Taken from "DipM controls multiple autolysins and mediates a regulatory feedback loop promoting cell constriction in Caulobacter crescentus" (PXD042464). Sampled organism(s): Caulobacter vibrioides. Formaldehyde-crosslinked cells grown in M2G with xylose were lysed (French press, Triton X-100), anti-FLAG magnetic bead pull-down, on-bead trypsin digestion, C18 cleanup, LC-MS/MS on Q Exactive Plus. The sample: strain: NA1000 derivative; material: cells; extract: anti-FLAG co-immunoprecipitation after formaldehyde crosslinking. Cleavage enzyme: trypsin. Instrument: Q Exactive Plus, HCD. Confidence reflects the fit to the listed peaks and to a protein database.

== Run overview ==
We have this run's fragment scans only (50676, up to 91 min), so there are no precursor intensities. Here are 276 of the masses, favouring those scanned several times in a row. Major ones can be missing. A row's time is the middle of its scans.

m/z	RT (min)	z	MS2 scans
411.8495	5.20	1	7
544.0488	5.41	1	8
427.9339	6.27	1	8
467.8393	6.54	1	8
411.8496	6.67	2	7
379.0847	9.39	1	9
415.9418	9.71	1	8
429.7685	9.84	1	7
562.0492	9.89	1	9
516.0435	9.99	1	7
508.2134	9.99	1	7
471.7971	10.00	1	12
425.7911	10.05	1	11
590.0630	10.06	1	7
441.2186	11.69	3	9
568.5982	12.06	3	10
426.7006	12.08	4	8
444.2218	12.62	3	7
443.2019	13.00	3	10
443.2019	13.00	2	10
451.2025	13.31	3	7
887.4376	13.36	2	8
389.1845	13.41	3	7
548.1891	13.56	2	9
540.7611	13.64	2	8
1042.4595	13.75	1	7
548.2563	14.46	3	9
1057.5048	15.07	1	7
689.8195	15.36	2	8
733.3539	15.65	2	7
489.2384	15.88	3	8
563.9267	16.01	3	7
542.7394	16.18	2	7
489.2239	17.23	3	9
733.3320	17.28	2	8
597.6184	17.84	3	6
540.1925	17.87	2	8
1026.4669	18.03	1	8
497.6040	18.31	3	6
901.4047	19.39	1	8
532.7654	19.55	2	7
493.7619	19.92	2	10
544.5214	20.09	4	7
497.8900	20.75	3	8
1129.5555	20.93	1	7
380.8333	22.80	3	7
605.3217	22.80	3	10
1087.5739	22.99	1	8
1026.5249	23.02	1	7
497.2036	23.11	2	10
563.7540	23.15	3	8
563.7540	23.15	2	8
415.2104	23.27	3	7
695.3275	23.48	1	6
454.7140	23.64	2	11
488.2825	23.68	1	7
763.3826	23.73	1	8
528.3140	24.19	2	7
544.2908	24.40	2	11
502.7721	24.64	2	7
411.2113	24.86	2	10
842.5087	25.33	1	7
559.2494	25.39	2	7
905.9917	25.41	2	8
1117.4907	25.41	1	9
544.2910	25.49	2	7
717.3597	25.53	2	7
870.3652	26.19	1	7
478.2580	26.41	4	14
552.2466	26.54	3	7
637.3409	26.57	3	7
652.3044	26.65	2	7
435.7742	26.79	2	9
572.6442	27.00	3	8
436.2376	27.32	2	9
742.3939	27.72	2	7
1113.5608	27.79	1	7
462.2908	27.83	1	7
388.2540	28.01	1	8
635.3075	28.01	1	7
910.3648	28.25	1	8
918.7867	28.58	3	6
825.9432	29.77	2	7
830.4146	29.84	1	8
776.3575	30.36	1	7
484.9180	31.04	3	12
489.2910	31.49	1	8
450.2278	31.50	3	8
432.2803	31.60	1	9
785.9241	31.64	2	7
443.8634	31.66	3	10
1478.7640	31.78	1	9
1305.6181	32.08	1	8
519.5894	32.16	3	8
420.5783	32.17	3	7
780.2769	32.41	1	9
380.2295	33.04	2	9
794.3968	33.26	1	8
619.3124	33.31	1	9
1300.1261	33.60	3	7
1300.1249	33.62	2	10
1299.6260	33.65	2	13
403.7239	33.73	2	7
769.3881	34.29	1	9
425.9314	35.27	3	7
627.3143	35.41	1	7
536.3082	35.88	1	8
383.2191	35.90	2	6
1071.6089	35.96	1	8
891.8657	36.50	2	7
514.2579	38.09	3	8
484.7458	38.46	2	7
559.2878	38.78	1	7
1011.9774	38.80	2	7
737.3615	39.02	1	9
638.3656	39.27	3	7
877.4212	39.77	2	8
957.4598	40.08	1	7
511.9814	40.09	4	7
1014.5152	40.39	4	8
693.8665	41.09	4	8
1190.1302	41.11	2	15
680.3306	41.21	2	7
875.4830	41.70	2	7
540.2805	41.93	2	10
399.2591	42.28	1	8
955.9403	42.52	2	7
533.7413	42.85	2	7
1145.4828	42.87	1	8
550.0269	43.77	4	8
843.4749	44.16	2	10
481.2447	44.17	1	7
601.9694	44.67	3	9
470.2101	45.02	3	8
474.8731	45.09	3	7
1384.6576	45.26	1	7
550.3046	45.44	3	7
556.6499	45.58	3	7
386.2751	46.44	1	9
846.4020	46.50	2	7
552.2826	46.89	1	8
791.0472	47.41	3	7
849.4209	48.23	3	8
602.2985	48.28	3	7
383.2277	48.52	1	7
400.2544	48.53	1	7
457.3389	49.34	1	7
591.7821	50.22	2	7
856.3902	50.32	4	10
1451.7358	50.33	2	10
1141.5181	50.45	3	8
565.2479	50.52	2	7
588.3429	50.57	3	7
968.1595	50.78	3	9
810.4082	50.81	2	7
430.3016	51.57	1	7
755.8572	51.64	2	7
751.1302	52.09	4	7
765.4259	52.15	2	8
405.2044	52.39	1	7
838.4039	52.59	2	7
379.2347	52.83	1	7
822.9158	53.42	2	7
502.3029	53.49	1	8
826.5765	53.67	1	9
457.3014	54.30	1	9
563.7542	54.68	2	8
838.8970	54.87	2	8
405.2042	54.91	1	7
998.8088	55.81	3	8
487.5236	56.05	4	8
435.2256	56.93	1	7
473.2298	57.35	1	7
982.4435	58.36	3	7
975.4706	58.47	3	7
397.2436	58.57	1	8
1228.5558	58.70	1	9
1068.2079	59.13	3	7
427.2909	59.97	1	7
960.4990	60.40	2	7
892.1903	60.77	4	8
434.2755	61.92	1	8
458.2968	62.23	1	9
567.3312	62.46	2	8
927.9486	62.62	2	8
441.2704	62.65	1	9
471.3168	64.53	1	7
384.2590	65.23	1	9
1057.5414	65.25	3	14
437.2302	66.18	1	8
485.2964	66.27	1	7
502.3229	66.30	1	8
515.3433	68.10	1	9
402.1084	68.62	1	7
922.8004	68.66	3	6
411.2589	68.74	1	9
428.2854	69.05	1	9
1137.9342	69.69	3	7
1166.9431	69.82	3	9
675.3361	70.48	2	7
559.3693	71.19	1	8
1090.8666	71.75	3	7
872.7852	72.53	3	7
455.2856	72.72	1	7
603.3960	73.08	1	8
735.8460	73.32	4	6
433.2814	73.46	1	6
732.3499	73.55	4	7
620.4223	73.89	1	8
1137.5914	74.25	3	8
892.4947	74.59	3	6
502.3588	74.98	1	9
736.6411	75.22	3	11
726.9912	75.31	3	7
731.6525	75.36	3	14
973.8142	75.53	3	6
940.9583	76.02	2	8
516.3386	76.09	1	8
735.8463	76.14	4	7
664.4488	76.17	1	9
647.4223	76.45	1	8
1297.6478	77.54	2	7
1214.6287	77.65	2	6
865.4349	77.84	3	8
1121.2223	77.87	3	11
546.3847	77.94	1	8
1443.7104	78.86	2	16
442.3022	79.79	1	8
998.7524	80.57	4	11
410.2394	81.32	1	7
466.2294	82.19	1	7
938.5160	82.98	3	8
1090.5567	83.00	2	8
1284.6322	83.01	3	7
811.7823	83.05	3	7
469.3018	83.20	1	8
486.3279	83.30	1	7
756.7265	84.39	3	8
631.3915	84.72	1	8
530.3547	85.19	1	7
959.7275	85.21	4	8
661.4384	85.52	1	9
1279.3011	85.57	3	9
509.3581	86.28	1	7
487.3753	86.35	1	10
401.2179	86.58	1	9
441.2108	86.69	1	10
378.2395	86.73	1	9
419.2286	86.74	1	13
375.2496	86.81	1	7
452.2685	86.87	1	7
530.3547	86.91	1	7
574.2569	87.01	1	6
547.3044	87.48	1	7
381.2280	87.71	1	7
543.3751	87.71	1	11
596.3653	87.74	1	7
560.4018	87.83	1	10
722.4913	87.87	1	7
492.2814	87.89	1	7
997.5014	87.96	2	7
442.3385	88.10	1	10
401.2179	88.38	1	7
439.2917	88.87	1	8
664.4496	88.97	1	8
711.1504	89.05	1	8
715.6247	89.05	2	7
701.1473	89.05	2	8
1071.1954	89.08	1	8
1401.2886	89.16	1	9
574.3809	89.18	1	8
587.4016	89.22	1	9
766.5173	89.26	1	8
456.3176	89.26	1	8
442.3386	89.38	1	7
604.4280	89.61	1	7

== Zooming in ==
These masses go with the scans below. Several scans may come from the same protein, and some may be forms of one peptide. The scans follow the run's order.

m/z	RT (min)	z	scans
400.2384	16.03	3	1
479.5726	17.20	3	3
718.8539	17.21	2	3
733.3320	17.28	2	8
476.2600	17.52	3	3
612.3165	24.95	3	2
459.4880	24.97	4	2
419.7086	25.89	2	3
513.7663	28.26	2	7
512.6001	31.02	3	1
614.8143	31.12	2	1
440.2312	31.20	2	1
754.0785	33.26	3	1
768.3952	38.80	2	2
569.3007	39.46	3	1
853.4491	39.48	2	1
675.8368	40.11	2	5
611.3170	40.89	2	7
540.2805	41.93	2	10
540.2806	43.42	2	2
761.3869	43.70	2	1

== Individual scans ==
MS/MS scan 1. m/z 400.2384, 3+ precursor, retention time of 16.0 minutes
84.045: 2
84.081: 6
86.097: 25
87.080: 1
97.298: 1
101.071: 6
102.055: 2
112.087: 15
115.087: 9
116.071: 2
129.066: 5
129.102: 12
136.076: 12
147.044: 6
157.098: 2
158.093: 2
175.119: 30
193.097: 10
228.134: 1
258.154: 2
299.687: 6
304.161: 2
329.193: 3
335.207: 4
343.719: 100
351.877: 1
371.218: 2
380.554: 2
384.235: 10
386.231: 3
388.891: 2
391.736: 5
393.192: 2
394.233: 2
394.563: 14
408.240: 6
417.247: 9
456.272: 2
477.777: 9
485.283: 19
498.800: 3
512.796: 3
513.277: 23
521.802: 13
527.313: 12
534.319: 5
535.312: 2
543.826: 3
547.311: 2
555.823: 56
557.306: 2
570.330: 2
Interpreted peaks: 175.119 is y(1), 304.161 is y(2), 417.247 is y(3), 343.719 is y(5)^2+, 408.240 is y(6)^2+, 129.066 is b(2), 228.134 is b(3), 384.235 is b(4), 513.277 is b(5), 391.736 is b(7)^2+, 512.796 is b(9)^2+, 158.093 is y(1)-NH3, 335.207 is y(5)-NH3^2+, 477.777 is y(7)-NH3^2+, 527.313 is y(8)-NH3^2+, 555.823 is y(9)-NH3^2+, 101.071 is a(2), 485.283 is a(5), 394.233 is p-H2O^3+, 394.563 is p-NH3^3+, 129.102 is internal GV-CO, 157.098 is internal GV, 84.045 is immonium E-H2O, 86.097 is immonium L/I, 102.055 is immonium E, 112.087 is immonium R-NH3
Candidate: AGVREIRLER 99%

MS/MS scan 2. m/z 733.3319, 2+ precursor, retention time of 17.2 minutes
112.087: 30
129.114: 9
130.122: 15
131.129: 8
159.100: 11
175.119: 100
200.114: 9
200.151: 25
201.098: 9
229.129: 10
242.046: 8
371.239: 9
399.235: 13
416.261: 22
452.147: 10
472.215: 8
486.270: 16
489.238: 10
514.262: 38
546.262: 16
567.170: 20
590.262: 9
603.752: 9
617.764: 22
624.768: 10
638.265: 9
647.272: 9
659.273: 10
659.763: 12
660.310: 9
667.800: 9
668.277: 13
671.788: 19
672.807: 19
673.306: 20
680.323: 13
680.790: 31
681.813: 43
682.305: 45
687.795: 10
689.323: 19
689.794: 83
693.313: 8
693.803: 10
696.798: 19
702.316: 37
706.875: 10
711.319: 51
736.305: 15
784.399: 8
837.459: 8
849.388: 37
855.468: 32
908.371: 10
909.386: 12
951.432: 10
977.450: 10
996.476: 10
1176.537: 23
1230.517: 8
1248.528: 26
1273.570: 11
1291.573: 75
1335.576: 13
Interpreted peaks: no assignments
Candidate: no confident match

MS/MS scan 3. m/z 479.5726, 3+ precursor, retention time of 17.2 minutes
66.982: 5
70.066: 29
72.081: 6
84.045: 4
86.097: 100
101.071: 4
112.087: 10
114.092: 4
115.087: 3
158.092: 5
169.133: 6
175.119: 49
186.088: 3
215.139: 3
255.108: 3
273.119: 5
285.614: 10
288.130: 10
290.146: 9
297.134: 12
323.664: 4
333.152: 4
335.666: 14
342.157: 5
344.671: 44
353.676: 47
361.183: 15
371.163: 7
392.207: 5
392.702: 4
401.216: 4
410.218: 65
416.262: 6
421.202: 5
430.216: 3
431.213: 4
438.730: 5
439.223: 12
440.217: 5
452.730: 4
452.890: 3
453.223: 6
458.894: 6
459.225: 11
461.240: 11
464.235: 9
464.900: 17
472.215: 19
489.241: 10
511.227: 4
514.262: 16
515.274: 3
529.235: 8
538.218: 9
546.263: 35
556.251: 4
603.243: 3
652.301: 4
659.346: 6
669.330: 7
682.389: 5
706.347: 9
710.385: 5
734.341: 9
Interpreted peaks: 175.119 is y(1), 290.146 is y(2), 361.183 is y(3), 489.241 is y(4), 538.218 is b(4), 734.341 is b(6), 158.092 is y(1)-NH3, 273.119 is y(2)-NH3, 472.215 is y(4)-NH3, 511.227 is y(9)-NH3^2+, 215.139 is a(2), 706.347 is a(6), 70.066 is immonium P, 72.081 is immonium V, 84.045 is immonium E-H2O, 86.097 is immonium L/I, 101.071 is immonium Q, 112.087 is immonium R-NH3
Candidate: LERDPVITQADR with an aluminium ion in place of three protons (+23.958 Da) (unlocalised) 90%

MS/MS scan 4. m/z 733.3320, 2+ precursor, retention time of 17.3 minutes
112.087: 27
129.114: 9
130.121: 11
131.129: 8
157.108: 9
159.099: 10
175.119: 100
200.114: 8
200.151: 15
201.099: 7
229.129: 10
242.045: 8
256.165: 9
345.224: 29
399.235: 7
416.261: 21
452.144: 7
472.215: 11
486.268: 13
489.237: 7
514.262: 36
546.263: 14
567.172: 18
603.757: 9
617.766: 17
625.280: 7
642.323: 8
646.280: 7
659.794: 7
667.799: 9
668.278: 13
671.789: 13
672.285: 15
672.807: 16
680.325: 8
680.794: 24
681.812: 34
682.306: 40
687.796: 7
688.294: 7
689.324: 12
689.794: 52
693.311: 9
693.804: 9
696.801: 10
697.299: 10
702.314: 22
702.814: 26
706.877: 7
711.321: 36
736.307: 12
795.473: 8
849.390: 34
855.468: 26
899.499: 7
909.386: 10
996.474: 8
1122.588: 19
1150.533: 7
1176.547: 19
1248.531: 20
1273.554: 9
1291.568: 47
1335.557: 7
Interpreted peaks: 175.119 is y(1), 489.237 is y(4), 899.499 is y(8), 399.235 is b(3), 567.172 is b(4), 1291.568 is b(11), 646.280 is b(11)^2+, 157.108 is y(1)-H2O, 472.215 is y(4)-NH3, 603.757 is y(10)-NH3^2+, 1335.557 is y(11)-NH3, 667.799 is y(11)-H2O^2+, 668.278 is y(11)-NH3^2+, 1273.554 is b(11)-H2O, 112.087 is immonium R-NH3, 129.114 is immonium R
Candidate: LERDPVITQADR and an iron(III) ion in place of three protons (+52.911 Da), position not fixed by the fragments 35%

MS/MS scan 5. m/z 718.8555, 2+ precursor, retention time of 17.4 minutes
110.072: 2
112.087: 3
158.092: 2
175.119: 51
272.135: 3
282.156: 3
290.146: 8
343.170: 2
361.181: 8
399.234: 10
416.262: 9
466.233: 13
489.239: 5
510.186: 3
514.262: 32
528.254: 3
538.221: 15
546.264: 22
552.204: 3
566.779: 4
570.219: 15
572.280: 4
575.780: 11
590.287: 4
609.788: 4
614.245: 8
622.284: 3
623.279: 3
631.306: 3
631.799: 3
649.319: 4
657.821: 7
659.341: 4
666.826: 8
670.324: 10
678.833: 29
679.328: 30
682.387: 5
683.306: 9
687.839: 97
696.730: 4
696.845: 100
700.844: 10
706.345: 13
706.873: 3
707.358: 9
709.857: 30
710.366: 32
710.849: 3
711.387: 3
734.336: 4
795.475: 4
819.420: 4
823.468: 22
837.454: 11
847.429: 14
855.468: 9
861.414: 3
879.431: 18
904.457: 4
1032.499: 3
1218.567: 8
Same neutral mass as scan 3, in a different charge state and at about the same time. Recurring here: that scan's b(4), b(6), y(1), y(2), y(3) and y(4).
Interpreted peaks: 175.119 is y(1), 290.146 is y(2), 361.181 is y(3), 489.239 is y(4), 590.287 is y(5), 399.234 is b(3), 538.221 is b(4), 734.336 is b(6), 847.429 is b(7), 631.799 is b(11)^2+, 158.092 is y(1)-NH3, 272.135 is y(2)-H2O, 343.170 is y(3)-H2O, 572.280 is y(5)-H2O, 466.233 is b(8)-NH3^2+, 623.279 is b(11)-NH3^2+, 706.345 is a(6), 709.857 is p-H2O^2+, 112.087 is immonium R-NH3
Candidate: LERDPVITQADR, carrying an aluminium ion in place of three protons (+23.958 Da) at an undetermined site 90%

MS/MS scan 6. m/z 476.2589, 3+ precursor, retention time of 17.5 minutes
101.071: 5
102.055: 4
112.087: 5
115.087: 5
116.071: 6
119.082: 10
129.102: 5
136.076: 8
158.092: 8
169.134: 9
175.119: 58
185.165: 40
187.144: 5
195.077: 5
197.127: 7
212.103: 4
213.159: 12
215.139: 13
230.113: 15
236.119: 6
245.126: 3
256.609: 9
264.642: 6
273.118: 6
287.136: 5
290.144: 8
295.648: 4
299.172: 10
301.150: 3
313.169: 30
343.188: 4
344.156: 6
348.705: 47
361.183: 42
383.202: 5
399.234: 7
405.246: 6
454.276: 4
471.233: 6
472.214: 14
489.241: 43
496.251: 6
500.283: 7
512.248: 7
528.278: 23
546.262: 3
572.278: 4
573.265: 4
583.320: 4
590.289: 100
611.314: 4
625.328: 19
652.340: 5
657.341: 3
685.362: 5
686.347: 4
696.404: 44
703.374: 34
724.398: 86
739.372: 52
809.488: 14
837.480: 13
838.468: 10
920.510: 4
Interpreted peaks: no assignments
Candidate: unknown

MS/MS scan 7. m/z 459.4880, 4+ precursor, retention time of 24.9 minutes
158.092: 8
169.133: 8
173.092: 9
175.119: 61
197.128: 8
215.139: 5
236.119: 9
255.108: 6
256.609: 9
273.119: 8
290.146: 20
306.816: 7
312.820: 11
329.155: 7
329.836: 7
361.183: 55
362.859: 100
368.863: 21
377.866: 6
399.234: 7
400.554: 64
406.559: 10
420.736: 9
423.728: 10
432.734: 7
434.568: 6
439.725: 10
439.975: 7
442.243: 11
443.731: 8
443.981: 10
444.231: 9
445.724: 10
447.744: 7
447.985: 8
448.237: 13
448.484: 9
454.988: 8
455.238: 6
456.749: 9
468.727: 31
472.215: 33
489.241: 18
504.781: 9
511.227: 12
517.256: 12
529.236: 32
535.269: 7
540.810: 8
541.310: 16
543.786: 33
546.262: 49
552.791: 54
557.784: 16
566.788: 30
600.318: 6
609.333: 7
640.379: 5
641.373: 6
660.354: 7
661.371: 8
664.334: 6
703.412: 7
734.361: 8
Relative to scan 5, this peptide measures about 398.23 Da heavier. Recurring here: that scan's y(1), y(2), y(3) and y(4).
Interpreted peaks: 175.119 is y(1), 290.146 is y(2), 361.183 is y(3), 489.241 is y(4), 399.234 is b(3), 468.727 is b(7)^2+, 312.820 is b(7)^3+, 517.256 is b(8)^2+, 566.788 is b(9)^2+, 158.092 is y(1)-NH3, 273.119 is y(2)-NH3, 472.215 is y(4)-NH3, 236.119 is y(4)-H2O^2+, 511.227 is y(9)-NH3^2+, 557.784 is b(9)-H2O^2+, 215.139 is a(2), 454.988 is p-H2O^4+, 455.238 is p-H2O^4+ isotope
Candidate: EIRLERDPVITQADR, carrying an aluminium ion in place of three protons (+23.958 Da) at an undetermined site 90%

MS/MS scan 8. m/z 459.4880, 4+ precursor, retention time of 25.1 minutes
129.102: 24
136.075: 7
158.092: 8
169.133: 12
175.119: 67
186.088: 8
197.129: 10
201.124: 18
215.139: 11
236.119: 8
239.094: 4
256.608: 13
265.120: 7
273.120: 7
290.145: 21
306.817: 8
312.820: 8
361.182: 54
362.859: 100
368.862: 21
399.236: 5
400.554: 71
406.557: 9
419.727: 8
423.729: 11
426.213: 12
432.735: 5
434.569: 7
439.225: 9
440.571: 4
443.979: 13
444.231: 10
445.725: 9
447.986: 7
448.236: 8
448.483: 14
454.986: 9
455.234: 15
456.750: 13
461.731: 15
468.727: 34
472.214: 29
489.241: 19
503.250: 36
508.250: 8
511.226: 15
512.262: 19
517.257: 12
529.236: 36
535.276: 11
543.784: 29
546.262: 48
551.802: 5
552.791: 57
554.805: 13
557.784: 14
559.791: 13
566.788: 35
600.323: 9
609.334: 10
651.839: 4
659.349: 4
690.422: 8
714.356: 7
Same precursor as scan 7 and at about the same time. Shared peaks include that scan's b(7)^2+, b(7)^3+, b(8)^2+, b(9)^2+, y(1), y(2), y(3) and y(4).
Interpreted peaks: 175.119 is y(1), 290.145 is y(2), 361.182 is y(3), 489.241 is y(4), 399.236 is b(3), 468.727 is b(7)^2+, 312.820 is b(7)^3+, 517.257 is b(8)^2+, 566.788 is b(9)^2+, 158.092 is y(1)-NH3, 273.120 is y(2)-NH3, 472.214 is y(4)-NH3, 236.119 is y(4)-H2O^2+, 511.226 is y(9)-NH3^2+, 508.250 is b(8)-H2O^2+, 557.784 is b(9)-H2O^2+, 215.139 is a(2), 454.986 is p-H2O^4+, 455.234 is p-NH3^4+
Candidate: EIRLERDPVITQADR + an aluminium ion in place of three protons (+23.958 Da) (site open) 90%

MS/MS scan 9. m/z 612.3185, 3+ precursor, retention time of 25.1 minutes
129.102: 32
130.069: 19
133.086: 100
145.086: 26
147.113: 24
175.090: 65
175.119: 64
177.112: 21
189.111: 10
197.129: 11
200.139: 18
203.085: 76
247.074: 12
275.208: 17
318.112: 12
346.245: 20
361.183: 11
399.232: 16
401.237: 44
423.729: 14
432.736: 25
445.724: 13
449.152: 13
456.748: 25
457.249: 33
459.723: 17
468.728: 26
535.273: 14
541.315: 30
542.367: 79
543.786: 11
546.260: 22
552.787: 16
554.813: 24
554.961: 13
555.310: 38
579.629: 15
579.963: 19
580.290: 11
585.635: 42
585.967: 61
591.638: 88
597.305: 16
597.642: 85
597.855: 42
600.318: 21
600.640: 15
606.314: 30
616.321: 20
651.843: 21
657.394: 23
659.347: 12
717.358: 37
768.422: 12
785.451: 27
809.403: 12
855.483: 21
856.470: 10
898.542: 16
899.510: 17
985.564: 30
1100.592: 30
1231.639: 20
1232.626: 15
Interpreted peaks: 175.119 is y(1), 361.183 is y(3), 399.232 is b(3), 468.728 is b(7)^2+, 459.723 is b(7)-H2O^2+, 606.314 is p-H2O^3+
Candidate: EIRLERDPVITQADR + an aluminium ion in place of three protons (+23.958 Da) (site open) 35%

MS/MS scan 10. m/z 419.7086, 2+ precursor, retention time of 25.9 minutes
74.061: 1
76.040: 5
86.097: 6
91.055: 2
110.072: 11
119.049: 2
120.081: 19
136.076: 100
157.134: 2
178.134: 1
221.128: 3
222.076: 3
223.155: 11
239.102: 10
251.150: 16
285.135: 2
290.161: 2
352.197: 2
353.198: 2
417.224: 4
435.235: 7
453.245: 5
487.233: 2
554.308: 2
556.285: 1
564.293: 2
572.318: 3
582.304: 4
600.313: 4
Interpreted peaks: 76.040 is y(1), 239.102 is y(2), 251.150 is b(2), 352.197 is b(3), 453.245 is b(4), 600.313 is b(5), 435.235 is b(4)-H2O, 582.304 is b(5)-H2O, 223.155 is a(2), 572.318 is a(5), 74.061 is immonium T, 86.097 is immonium L/I, 110.072 is immonium H, 120.081 is immonium F, 136.076 is immonium Y
Candidate: HITTFYG 98%

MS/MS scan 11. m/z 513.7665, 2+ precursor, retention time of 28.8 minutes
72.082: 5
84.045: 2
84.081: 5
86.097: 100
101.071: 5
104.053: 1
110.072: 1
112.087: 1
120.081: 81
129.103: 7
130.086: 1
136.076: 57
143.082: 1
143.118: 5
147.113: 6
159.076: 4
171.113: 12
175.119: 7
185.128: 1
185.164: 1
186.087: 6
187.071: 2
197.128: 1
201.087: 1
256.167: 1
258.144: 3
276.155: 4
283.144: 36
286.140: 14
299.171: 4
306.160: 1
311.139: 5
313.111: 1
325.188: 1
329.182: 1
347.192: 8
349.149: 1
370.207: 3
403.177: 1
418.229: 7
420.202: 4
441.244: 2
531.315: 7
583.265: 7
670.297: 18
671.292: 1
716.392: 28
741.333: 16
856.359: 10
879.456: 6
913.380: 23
Interpreted peaks: 147.113 is y(1), 276.155 is y(2), 347.192 is y(3), 418.229 is y(4), 531.315 is y(5), 716.392 is y(7), 879.456 is y(8), 311.139 is b(2), 129.103 is y(1)-H2O, 130.086 is y(1)-NH3, 258.144 is y(2)-H2O, 329.182 is y(3)-H2O, 283.144 is a(2), 143.082 is internal AA, 185.128 is internal LA, 186.087 is internal GQ, 201.087 is internal AE, 256.167 is internal LAA, 299.171 is internal GQL, 349.149 is internal YGQ, 370.207 is internal GQLA, 84.045 is immonium E-H2O, 84.081 is immonium K-NH3, 86.097 is immonium L/I, 101.071 is immonium Q, 120.081 is immonium F, 136.076 is immonium Y
Candidate: FYGQLAAEK 99%

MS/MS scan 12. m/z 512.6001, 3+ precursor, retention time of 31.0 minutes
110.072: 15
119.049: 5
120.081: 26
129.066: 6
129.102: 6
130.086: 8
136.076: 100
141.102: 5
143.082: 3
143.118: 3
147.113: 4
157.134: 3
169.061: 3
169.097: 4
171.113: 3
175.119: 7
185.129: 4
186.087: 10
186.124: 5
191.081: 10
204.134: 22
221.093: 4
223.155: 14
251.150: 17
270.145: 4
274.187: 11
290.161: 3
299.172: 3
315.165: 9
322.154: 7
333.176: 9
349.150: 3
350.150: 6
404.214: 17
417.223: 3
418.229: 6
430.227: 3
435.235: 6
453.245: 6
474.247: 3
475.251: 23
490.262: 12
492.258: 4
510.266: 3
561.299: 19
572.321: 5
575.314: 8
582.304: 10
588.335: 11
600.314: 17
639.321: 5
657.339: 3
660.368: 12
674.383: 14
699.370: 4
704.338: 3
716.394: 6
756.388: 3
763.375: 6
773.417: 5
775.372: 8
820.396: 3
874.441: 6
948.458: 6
Compared with scan 10, the neutral mass is about 697.38 Da heavier. Shared peaks include that scan's b(2), b(4) and b(5). Shifted by that mass: scan 10's y(1) to 773.417 (y(7) here).
Interpreted peaks: 147.113 is y(1), 333.176 is y(2), 404.214 is y(3), 475.251 is y(4), 588.335 is y(5), 716.394 is y(6), 773.417 is y(7), 251.150 is b(2), 453.245 is b(4), 600.314 is b(5), 763.375 is b(6), 820.396 is b(7), 948.458 is b(8), 129.102 is y(1)-H2O, 130.086 is y(1)-NH3, 315.165 is y(2)-H2O, 699.370 is y(6)-NH3, 756.388 is y(7)-NH3, 435.235 is b(4)-H2O, 582.304 is b(5)-H2O, 223.155 is a(2), 572.321 is a(5), 143.082 is internal AA, 157.134 is internal LA-CO, 185.129 is internal LA, 186.087 is internal GQ, 221.093 is internal YG, 299.172 is internal GQL, 349.150 is internal YGQ, 110.072 is immonium H, 120.081 is immonium F, 136.076 is immonium Y
Candidate: HITTFYGQLAAE(+57.02)K 75%

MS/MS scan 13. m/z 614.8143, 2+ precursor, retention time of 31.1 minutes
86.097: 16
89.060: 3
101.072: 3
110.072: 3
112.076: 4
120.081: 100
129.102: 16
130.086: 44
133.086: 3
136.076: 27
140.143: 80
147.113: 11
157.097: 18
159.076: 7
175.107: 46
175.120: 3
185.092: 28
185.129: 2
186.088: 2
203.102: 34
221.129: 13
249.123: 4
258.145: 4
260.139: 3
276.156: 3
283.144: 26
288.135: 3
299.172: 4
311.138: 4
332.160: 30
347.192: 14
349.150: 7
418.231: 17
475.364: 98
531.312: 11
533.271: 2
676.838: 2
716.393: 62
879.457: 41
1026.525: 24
Compared with scan 11, the neutral mass is about 202.10 Da heavier. Recurring here: scan 11's y(1), y(2), y(3), y(4), y(5), y(7) and y(8).
Interpreted peaks: 147.113 is y(1), 276.156 is y(2), 347.192 is y(3), 418.231 is y(4), 531.312 is y(5), 716.393 is y(7), 879.457 is y(8), 1026.525 is y(9), 203.102 is b(2), 129.102 is y(1)-H2O, 130.086 is y(1)-NH3, 258.145 is y(2)-H2O, 185.092 is b(2)-H2O, 332.160 is b(3)-H2O, 175.107 is a(2), 185.129 is internal LA, 186.088 is internal GQ, 221.129 is internal TF-CO, 249.123 is internal TF, 283.144 is internal FY-CO, 299.172 is internal GQL, 311.138 is internal FY, 349.150 is internal YGQ, 86.097 is immonium L/I, 101.072 is immonium Q, 120.081 is immonium F, 136.076 is immonium Y
Candidate: TTFYGQLAAEK 99%

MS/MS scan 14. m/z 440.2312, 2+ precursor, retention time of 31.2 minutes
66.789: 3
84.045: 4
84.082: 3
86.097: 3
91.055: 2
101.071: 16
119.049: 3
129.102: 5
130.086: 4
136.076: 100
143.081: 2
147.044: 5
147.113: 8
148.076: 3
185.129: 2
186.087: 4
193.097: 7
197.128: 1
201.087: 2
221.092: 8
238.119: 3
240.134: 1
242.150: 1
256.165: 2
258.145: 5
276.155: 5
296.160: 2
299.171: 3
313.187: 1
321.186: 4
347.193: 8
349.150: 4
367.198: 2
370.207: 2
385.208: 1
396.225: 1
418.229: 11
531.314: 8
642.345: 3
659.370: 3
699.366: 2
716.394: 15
Relative to scan 11, the neutral mass is about 147.07 Da lighter. Recurring here: scan 11's y(1), y(2), y(3), y(4), y(5) and y(7).
Interpreted peaks: 147.113 is y(1), 276.155 is y(2), 347.193 is y(3), 418.229 is y(4), 531.314 is y(5), 659.370 is y(6), 716.394 is y(7), 221.092 is b(2), 349.150 is b(3), 129.102 is y(1)-H2O, 130.086 is y(1)-NH3, 258.145 is y(2)-H2O, 642.345 is y(6)-NH3, 321.186 is y(6)-H2O^2+, 699.366 is y(7)-NH3, 193.097 is a(2), 143.081 is internal AA, 185.129 is internal LA, 186.087 is internal GQ, 201.087 is internal AE, 242.150 is internal QL, 256.165 is internal LAA, 299.171 is internal GQL, 313.187 is internal QLA, 370.207 is internal GQLA, 385.208 is internal LAAE, 84.045 is immonium E-H2O, 84.082 is immonium K-NH3, 86.097 is immonium L/I, 101.071 is immonium Q, 136.076 is immonium Y
Candidate: YGQLAAEK 99%

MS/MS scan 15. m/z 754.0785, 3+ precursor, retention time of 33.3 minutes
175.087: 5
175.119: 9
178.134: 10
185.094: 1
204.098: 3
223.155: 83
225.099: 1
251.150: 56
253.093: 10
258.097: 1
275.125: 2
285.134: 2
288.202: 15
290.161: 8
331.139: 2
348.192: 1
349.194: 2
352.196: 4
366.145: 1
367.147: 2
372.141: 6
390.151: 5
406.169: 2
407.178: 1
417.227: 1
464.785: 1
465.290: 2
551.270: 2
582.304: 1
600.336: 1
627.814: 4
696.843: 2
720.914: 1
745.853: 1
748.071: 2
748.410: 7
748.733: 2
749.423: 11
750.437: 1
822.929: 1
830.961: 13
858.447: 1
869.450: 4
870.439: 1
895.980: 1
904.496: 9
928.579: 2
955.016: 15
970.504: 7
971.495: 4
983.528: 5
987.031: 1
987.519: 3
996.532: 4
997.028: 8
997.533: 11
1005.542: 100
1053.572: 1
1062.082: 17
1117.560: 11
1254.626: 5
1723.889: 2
Interpreted peaks: 175.119 is y(1), 288.202 is y(2), 928.579 is y(8), 464.785 is y(8)^2+, 600.336 is y(11)^2+, 720.914 is y(13)^2+, 749.423 is y(14)^2+, 830.961 is y(15)^2+, 904.496 is y(16)^2+, 955.016 is y(17)^2+, 1005.542 is y(18)^2+, 1062.082 is y(19)^2+, 251.150 is b(2), 352.196 is b(3), 987.031 is b(18)^2+, 895.980 is y(16)-NH3^2+, 996.532 is y(18)-H2O^2+, 997.028 is y(18)-NH3^2+, 1053.572 is y(19)-NH3^2+, 582.304 is b(5)-H2O, 223.155 is a(2), 748.071 is p-H2O^3+, 748.410 is p-NH3^3+, 997.533 is y(18)-NH3^2+ isotope
Candidate: HITTFYGQLAAEKAGVREIR 99%

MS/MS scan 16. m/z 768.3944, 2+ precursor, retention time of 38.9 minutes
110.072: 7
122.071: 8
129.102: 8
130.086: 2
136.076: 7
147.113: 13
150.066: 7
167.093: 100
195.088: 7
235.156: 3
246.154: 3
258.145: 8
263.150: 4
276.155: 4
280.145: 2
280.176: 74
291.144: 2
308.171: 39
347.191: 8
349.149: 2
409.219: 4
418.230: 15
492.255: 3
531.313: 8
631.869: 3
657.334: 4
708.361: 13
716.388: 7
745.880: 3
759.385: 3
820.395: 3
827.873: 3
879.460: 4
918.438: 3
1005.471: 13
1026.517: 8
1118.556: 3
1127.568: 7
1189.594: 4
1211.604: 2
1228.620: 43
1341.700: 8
Compared with scan 13, the neutral mass is about 307.16 Da heavier. Shared peaks include scan 13's y(1), y(2), y(3), y(4), y(5), y(7), y(8) and y(9).
Interpreted peaks: 147.113 is y(1), 276.155 is y(2), 347.191 is y(3), 418.230 is y(4), 531.313 is y(5), 716.388 is y(7), 879.460 is y(8), 1026.517 is y(9), 1127.568 is y(10), 1228.620 is y(11), 1341.700 is y(12), 308.171 is b(2), 409.219 is b(3), 657.334 is b(5), 820.395 is b(6), 1005.471 is b(8), 1118.556 is b(9), 1189.594 is b(10), 129.102 is y(1)-H2O, 130.086 is y(1)-NH3, 258.145 is y(2)-H2O, 1211.604 is y(11)-NH3, 492.255 is b(4)-H2O, 167.093 is a(1), 280.176 is a(2), 759.385 is p-H2O^2+, 349.149 is internal YGQ, 110.072 is immonium H, 136.076 is immonium Y
Candidate: H(+57.02)ITTFYGQLAAEK 65% or (+57.02)-HITTFYGQLAAEK 25%
The peaks do not settle the modification site.

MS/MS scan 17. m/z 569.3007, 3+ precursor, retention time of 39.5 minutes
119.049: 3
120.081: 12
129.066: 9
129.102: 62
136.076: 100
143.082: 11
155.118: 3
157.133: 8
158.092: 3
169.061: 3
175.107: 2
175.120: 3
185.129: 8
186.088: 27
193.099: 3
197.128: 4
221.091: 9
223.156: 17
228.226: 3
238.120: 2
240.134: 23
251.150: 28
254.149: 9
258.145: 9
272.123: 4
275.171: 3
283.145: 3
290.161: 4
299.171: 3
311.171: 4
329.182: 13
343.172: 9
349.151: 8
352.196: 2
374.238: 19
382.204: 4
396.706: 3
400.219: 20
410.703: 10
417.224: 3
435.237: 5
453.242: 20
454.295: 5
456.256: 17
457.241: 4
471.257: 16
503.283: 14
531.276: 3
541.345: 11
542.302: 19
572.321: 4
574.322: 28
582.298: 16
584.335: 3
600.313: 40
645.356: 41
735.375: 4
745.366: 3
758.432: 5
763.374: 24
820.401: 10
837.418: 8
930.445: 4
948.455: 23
Compared with scan 15, the neutral mass is about 554.33 Da lighter. Shared peaks include scan 15's b(2) and b(3). Moved by the same mass: that scan's y(8) to 374.238 (y(4) here).
Interpreted peaks: 175.107 is y(2), 374.238 is y(4), 503.283 is y(5), 574.322 is y(6), 645.356 is y(7), 758.432 is y(8), 251.150 is b(2), 352.196 is b(3), 453.242 is b(4), 600.313 is b(5), 763.374 is b(6), 820.401 is b(7), 410.703 is b(7)^2+, 948.455 is b(8), 531.276 is b(9)^2+, 435.237 is b(4)-H2O, 582.298 is b(5)-H2O, 745.366 is b(6)-H2O, 930.445 is b(8)-H2O, 223.156 is a(2), 572.321 is a(5), 129.066 is internal AG, 143.082 is internal AA, 157.133 is internal LA-CO, 158.092 is internal GQ-CO, 185.129 is internal LA, 186.088 is internal GQ, 193.099 is internal YG-CO, 221.091 is internal YG, 240.134 is internal EK-H2O, 258.145 is internal EK, 272.123 is internal AAE, 299.171 is internal GQL, 311.171 is internal AEK-H2O, 329.182 is internal AEK, 349.151 is internal YGQ, 400.219 is internal AAEK, 120.081 is immonium F, 136.076 is immonium Y
Candidate: HITTFYGQLAAEKAGV 99%

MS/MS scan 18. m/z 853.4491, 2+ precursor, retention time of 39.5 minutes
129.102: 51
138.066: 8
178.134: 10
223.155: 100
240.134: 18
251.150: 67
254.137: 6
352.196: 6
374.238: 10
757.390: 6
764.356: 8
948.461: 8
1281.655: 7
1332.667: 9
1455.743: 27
Same neutral mass as scan 17, at another charge and at about the same time. The peaks in common include that scan's b(2), b(3), b(8) and y(4).
Interpreted peaks: 374.238 is y(4), 1455.743 is y(14), 251.150 is b(2), 352.196 is b(3), 948.461 is b(8), 1332.667 is b(12), 757.390 is b(14)-H2O^2+, 223.155 is a(2)
Candidate: HITTFYGQLAAEKAGV 90%

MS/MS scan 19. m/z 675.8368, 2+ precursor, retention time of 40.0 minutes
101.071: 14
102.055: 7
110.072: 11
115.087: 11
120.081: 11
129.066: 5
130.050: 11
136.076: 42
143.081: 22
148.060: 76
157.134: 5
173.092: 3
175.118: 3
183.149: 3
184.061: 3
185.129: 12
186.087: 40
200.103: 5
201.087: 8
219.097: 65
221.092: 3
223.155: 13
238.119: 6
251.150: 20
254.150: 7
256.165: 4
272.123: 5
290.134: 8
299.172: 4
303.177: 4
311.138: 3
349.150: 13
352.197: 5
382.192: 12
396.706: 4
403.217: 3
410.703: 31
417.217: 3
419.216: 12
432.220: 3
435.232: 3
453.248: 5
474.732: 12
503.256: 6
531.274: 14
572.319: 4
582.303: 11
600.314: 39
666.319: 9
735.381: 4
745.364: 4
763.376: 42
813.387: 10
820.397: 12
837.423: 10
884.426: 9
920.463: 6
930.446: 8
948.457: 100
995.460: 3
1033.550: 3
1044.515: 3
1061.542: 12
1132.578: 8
Relative to scan 17, the neutral mass is about 355.22 Da lighter. Shared peaks include that scan's b(2), b(3), b(4), b(5), b(6), b(7), b(7)^2+ and b(8). Moved by the same mass: scan 17's y(5) to 148.060 (y(1) here), y(6) to 219.097 (y(2) here), y(7) to 290.134 (y(3) here), y(8) to 403.217 (y(4) here).
Interpreted peaks: 148.060 is y(1), 219.097 is y(2), 290.134 is y(3), 403.217 is y(4), 531.274 is y(5), 251.150 is b(2), 352.197 is b(3), 453.248 is b(4), 600.314 is b(5), 763.376 is b(6), 382.192 is b(6)^2+, 820.397 is b(7), 410.703 is b(7)^2+, 948.457 is b(8), 474.732 is b(8)^2+, 1061.542 is b(9), 1132.578 is b(10), 130.050 is y(1)-H2O, 201.087 is y(2)-H2O, 272.123 is y(3)-H2O, 435.232 is b(4)-H2O, 582.303 is b(5)-H2O, 745.364 is b(6)-H2O, 930.446 is b(8)-H2O, 1044.515 is b(9)-NH3, 223.155 is a(2), 572.319 is a(5), 735.381 is a(6), 920.463 is a(8), 1033.550 is a(9), 115.087 is internal AA-CO, 143.081 is internal AA, 157.134 is internal LA-CO, 185.129 is internal LA, 186.087 is internal GQ, 221.092 is internal YG, 256.165 is internal LAA, 299.172 is internal GQL, 311.138 is internal FY, 349.150 is internal YGQ, 101.071 is immonium Q, 102.055 is immonium E, 110.072 is immonium H, 120.081 is immonium F, 136.076 is immonium Y
Candidate: HITTFYGQLAAE 99%

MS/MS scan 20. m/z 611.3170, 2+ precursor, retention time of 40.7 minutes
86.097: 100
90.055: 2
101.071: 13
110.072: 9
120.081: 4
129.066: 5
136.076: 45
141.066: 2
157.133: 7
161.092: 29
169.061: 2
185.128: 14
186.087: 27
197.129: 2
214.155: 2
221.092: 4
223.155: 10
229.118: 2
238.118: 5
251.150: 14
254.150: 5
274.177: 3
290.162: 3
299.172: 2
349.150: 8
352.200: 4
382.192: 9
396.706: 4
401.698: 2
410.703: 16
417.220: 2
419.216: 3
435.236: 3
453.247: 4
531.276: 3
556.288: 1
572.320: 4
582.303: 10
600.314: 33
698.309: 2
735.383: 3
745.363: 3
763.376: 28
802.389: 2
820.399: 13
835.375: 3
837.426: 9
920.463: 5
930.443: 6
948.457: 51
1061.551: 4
Compared with scan 19, this peptide measures about 129.04 Da lighter. The peaks in common include that scan's b(4), b(5), b(6), b(6)^2+, b(7), b(7)^2+, b(8) and b(9). Shifted by that mass: that scan's y(2) to 90.055 (y(1) here), y(3) to 161.092 (y(2) here), y(4) to 274.177 (y(3) here).
Interpreted peaks: 90.055 is y(1), 161.092 is y(2), 274.177 is y(3), 251.150 is b(2), 352.200 is b(3), 453.247 is b(4), 600.314 is b(5), 763.376 is b(6), 382.192 is b(6)^2+, 820.399 is b(7), 410.703 is b(7)^2+, 948.457 is b(8), 1061.551 is b(9), 531.276 is b(9)^2+, 435.236 is b(4)-H2O, 582.303 is b(5)-H2O, 745.363 is b(6)-H2O, 802.389 is b(7)-H2O, 401.698 is b(7)-H2O^2+, 930.443 is b(8)-H2O, 223.155 is a(2), 572.320 is a(5), 735.383 is a(6), 920.463 is a(8), 157.133 is internal LA-CO, 185.128 is internal LA, 186.087 is internal GQ, 221.092 is internal YG, 299.172 is internal GQL, 349.150 is internal YGQ, 86.097 is immonium L/I, 101.071 is immonium Q, 110.072 is immonium H, 120.081 is immonium F, 136.076 is immonium Y
Candidate: HITTFYGQLAA 99%

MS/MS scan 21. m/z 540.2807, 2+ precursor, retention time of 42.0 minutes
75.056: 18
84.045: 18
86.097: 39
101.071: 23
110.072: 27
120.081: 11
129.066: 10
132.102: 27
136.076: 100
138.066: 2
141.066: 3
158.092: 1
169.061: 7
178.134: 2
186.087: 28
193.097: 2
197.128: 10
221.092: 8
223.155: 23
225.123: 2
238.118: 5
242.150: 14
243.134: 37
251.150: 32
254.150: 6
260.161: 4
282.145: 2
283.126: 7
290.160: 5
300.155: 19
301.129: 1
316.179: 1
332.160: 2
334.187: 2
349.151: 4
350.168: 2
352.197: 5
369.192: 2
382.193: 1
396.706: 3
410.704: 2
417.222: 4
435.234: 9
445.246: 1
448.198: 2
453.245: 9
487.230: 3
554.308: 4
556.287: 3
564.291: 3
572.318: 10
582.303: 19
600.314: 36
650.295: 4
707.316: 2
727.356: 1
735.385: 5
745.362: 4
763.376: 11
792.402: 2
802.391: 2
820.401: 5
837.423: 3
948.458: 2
Relative to scan 20, this peptide measures about 142.07 Da lighter. Shared peaks include scan 20's b(3), b(4), b(5), b(6), b(6)^2+, b(7), b(7)^2+ and b(8). Shifted by that mass: scan 20's y(3) to 132.102 (y(1) here).
Interpreted peaks: 132.102 is y(1), 260.161 is y(2), 251.150 is b(2), 352.197 is b(3), 453.245 is b(4), 600.314 is b(5), 763.376 is b(6), 382.193 is b(6)^2+, 820.401 is b(7), 410.704 is b(7)^2+, 948.458 is b(8), 242.150 is y(2)-H2O, 243.134 is y(2)-NH3, 300.155 is y(3)-NH3, 334.187 is b(3)-H2O, 435.234 is b(4)-H2O, 582.303 is b(5)-H2O, 745.362 is b(6)-H2O, 802.391 is b(7)-H2O, 223.155 is a(2), 572.318 is a(5), 735.385 is a(6), 792.402 is a(7), 158.092 is internal GQ-CO, 186.087 is internal GQ, 193.097 is internal YG-CO, 221.092 is internal YG, 332.160 is internal TTF-H2O, 349.151 is internal YGQ, 350.168 is internal TTF, 84.045 is immonium Q-NH3, 86.097 is immonium L/I, 101.071 is immonium Q, 110.072 is immonium H, 120.081 is immonium F, 136.076 is immonium Y
Candidate: HITTFYGQL 99%

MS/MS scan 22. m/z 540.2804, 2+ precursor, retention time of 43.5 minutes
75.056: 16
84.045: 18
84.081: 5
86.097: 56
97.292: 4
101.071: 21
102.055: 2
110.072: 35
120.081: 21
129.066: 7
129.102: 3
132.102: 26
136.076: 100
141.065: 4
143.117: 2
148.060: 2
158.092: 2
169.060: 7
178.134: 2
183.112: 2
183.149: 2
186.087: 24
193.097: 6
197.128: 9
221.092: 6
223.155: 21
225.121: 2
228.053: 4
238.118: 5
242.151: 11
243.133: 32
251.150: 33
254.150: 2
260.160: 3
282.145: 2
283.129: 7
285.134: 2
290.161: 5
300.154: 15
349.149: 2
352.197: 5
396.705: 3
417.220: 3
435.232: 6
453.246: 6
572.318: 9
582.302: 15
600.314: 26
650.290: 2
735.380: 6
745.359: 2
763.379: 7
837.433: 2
Same precursor as scan 21. Shared peaks include that scan's b(2), b(3), b(4), b(5), b(6), y(1) and y(2).
Interpreted peaks: 132.102 is y(1), 260.160 is y(2), 251.150 is b(2), 352.197 is b(3), 453.246 is b(4), 600.314 is b(5), 763.379 is b(6), 242.151 is y(2)-H2O, 243.133 is y(2)-NH3, 300.154 is y(3)-NH3, 435.232 is b(4)-H2O, 582.302 is b(5)-H2O, 223.155 is a(2), 572.318 is a(5), 735.380 is a(6), 158.092 is internal GQ-CO, 186.087 is internal GQ, 193.097 is internal YG-CO, 221.092 is internal YG, 349.149 is internal YGQ, 84.045 is immonium Q-NH3, 86.097 is immonium L/I, 101.071 is immonium Q, 110.072 is immonium H, 120.081 is immonium F, 136.076 is immonium Y
Candidate: HITTFYGQL 99%

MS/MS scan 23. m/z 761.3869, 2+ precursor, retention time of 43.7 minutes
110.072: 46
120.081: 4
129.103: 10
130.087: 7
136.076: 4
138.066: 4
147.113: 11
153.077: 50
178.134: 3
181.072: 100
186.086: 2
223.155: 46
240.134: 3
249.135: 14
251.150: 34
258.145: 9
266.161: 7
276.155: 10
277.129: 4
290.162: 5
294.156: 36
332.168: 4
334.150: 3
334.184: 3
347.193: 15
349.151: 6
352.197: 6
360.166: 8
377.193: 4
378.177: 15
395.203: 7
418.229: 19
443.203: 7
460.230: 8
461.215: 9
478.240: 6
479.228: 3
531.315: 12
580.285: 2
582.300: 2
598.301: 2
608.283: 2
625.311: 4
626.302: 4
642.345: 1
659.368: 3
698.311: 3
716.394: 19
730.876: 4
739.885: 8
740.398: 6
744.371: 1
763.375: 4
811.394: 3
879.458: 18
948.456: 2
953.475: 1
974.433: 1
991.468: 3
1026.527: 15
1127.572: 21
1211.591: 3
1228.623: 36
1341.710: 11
Relative to scan 13, the neutral mass is about 293.15 Da heavier. Shared peaks include that scan's y(1), y(2), y(3), y(4), y(5), y(7), y(8) and y(9).
Interpreted peaks: 147.113 is y(1), 276.155 is y(2), 347.193 is y(3), 418.229 is y(4), 531.315 is y(5), 659.368 is y(6), 716.394 is y(7), 879.458 is y(8), 1026.527 is y(9), 1127.572 is y(10), 1228.623 is y(11), 1341.710 is y(12), 181.072 is b(1), 294.156 is b(2), 395.203 is b(3), 991.468 is b(8), 129.103 is y(1)-H2O, 130.087 is y(1)-NH3, 258.145 is y(2)-H2O, 642.345 is y(6)-NH3, 1211.591 is y(11)-NH3, 377.193 is b(3)-H2O, 478.240 is b(4)-H2O, 625.311 is b(5)-H2O, 974.433 is b(8)-NH3, 153.077 is a(1), 266.161 is a(2), 186.086 is internal GQ, 349.151 is internal YGQ, 110.072 is immonium H, 120.081 is immonium F, 136.076 is immonium Y
Candidate: (+43.01)-HITTFYGQLAAEK 90%

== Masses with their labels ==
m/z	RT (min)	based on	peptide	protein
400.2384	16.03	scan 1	AGVREIRLER	sdpA
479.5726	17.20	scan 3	LERDPVITQADR and an aluminium ion in place of three protons (+23.958 Da), position not fixed by the fragments	sdpA
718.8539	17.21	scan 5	LERDPVITQADR with an aluminium ion in place of three protons (+23.958 Da) (unlocalised)	sdpA
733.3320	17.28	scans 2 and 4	LERDPVITQADR with an iron(III) ion in place of three protons (+52.911 Da); the site is not settled (only a guess)	sdpA, if the peptide is right
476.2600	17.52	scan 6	not assigned	-
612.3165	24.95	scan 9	EIRLERDPVITQADR and an aluminium ion in place of three protons (+23.958 Da), position not fixed by the fragments (only a guess)	sdpA, if the peptide is right
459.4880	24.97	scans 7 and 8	EIRLERDPVITQADR with an aluminium ion in place of three protons (+23.958 Da) (unlocalised)	sdpA
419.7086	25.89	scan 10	HITTFYG	sdpA
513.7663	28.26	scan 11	FYGQLAAEK	sdpA
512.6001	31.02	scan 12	HITTFYGQLAAE(+57.02)K (uncertain)	sdpA, if the peptide is right
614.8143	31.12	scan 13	TTFYGQLAAEK	sdpA
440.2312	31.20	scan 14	YGQLAAEK	sdpA
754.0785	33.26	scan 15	HITTFYGQLAAEKAGVREIR	sdpA
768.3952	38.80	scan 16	H(+57.02)ITTFYGQLAAEK (site uncertain)	sdpA
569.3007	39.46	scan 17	HITTFYGQLAAEKAGV	sdpA
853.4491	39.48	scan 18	HITTFYGQLAAEKAGV	sdpA
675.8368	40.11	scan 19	HITTFYGQLAAE	sdpA
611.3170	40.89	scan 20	HITTFYGQLAA	sdpA
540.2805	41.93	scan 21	HITTFYGQL	sdpA
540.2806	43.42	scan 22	HITTFYGQL	sdpA
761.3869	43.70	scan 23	(+43.01)-HITTFYGQLAAEK	sdpA

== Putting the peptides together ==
- Scans 1, 3, 5, 7, 8, 10, 11, 13, 14, 15, 16, 17, 18, 19, 20, 21, 22 and 23: 13 peptides of Soluble lytic murein transglycosylase SdpA (sdpA, A0A0H3C7P1). These scans cover residues 406-437 of its 699 residues. Scans 4, 9 and 12 may belong here too.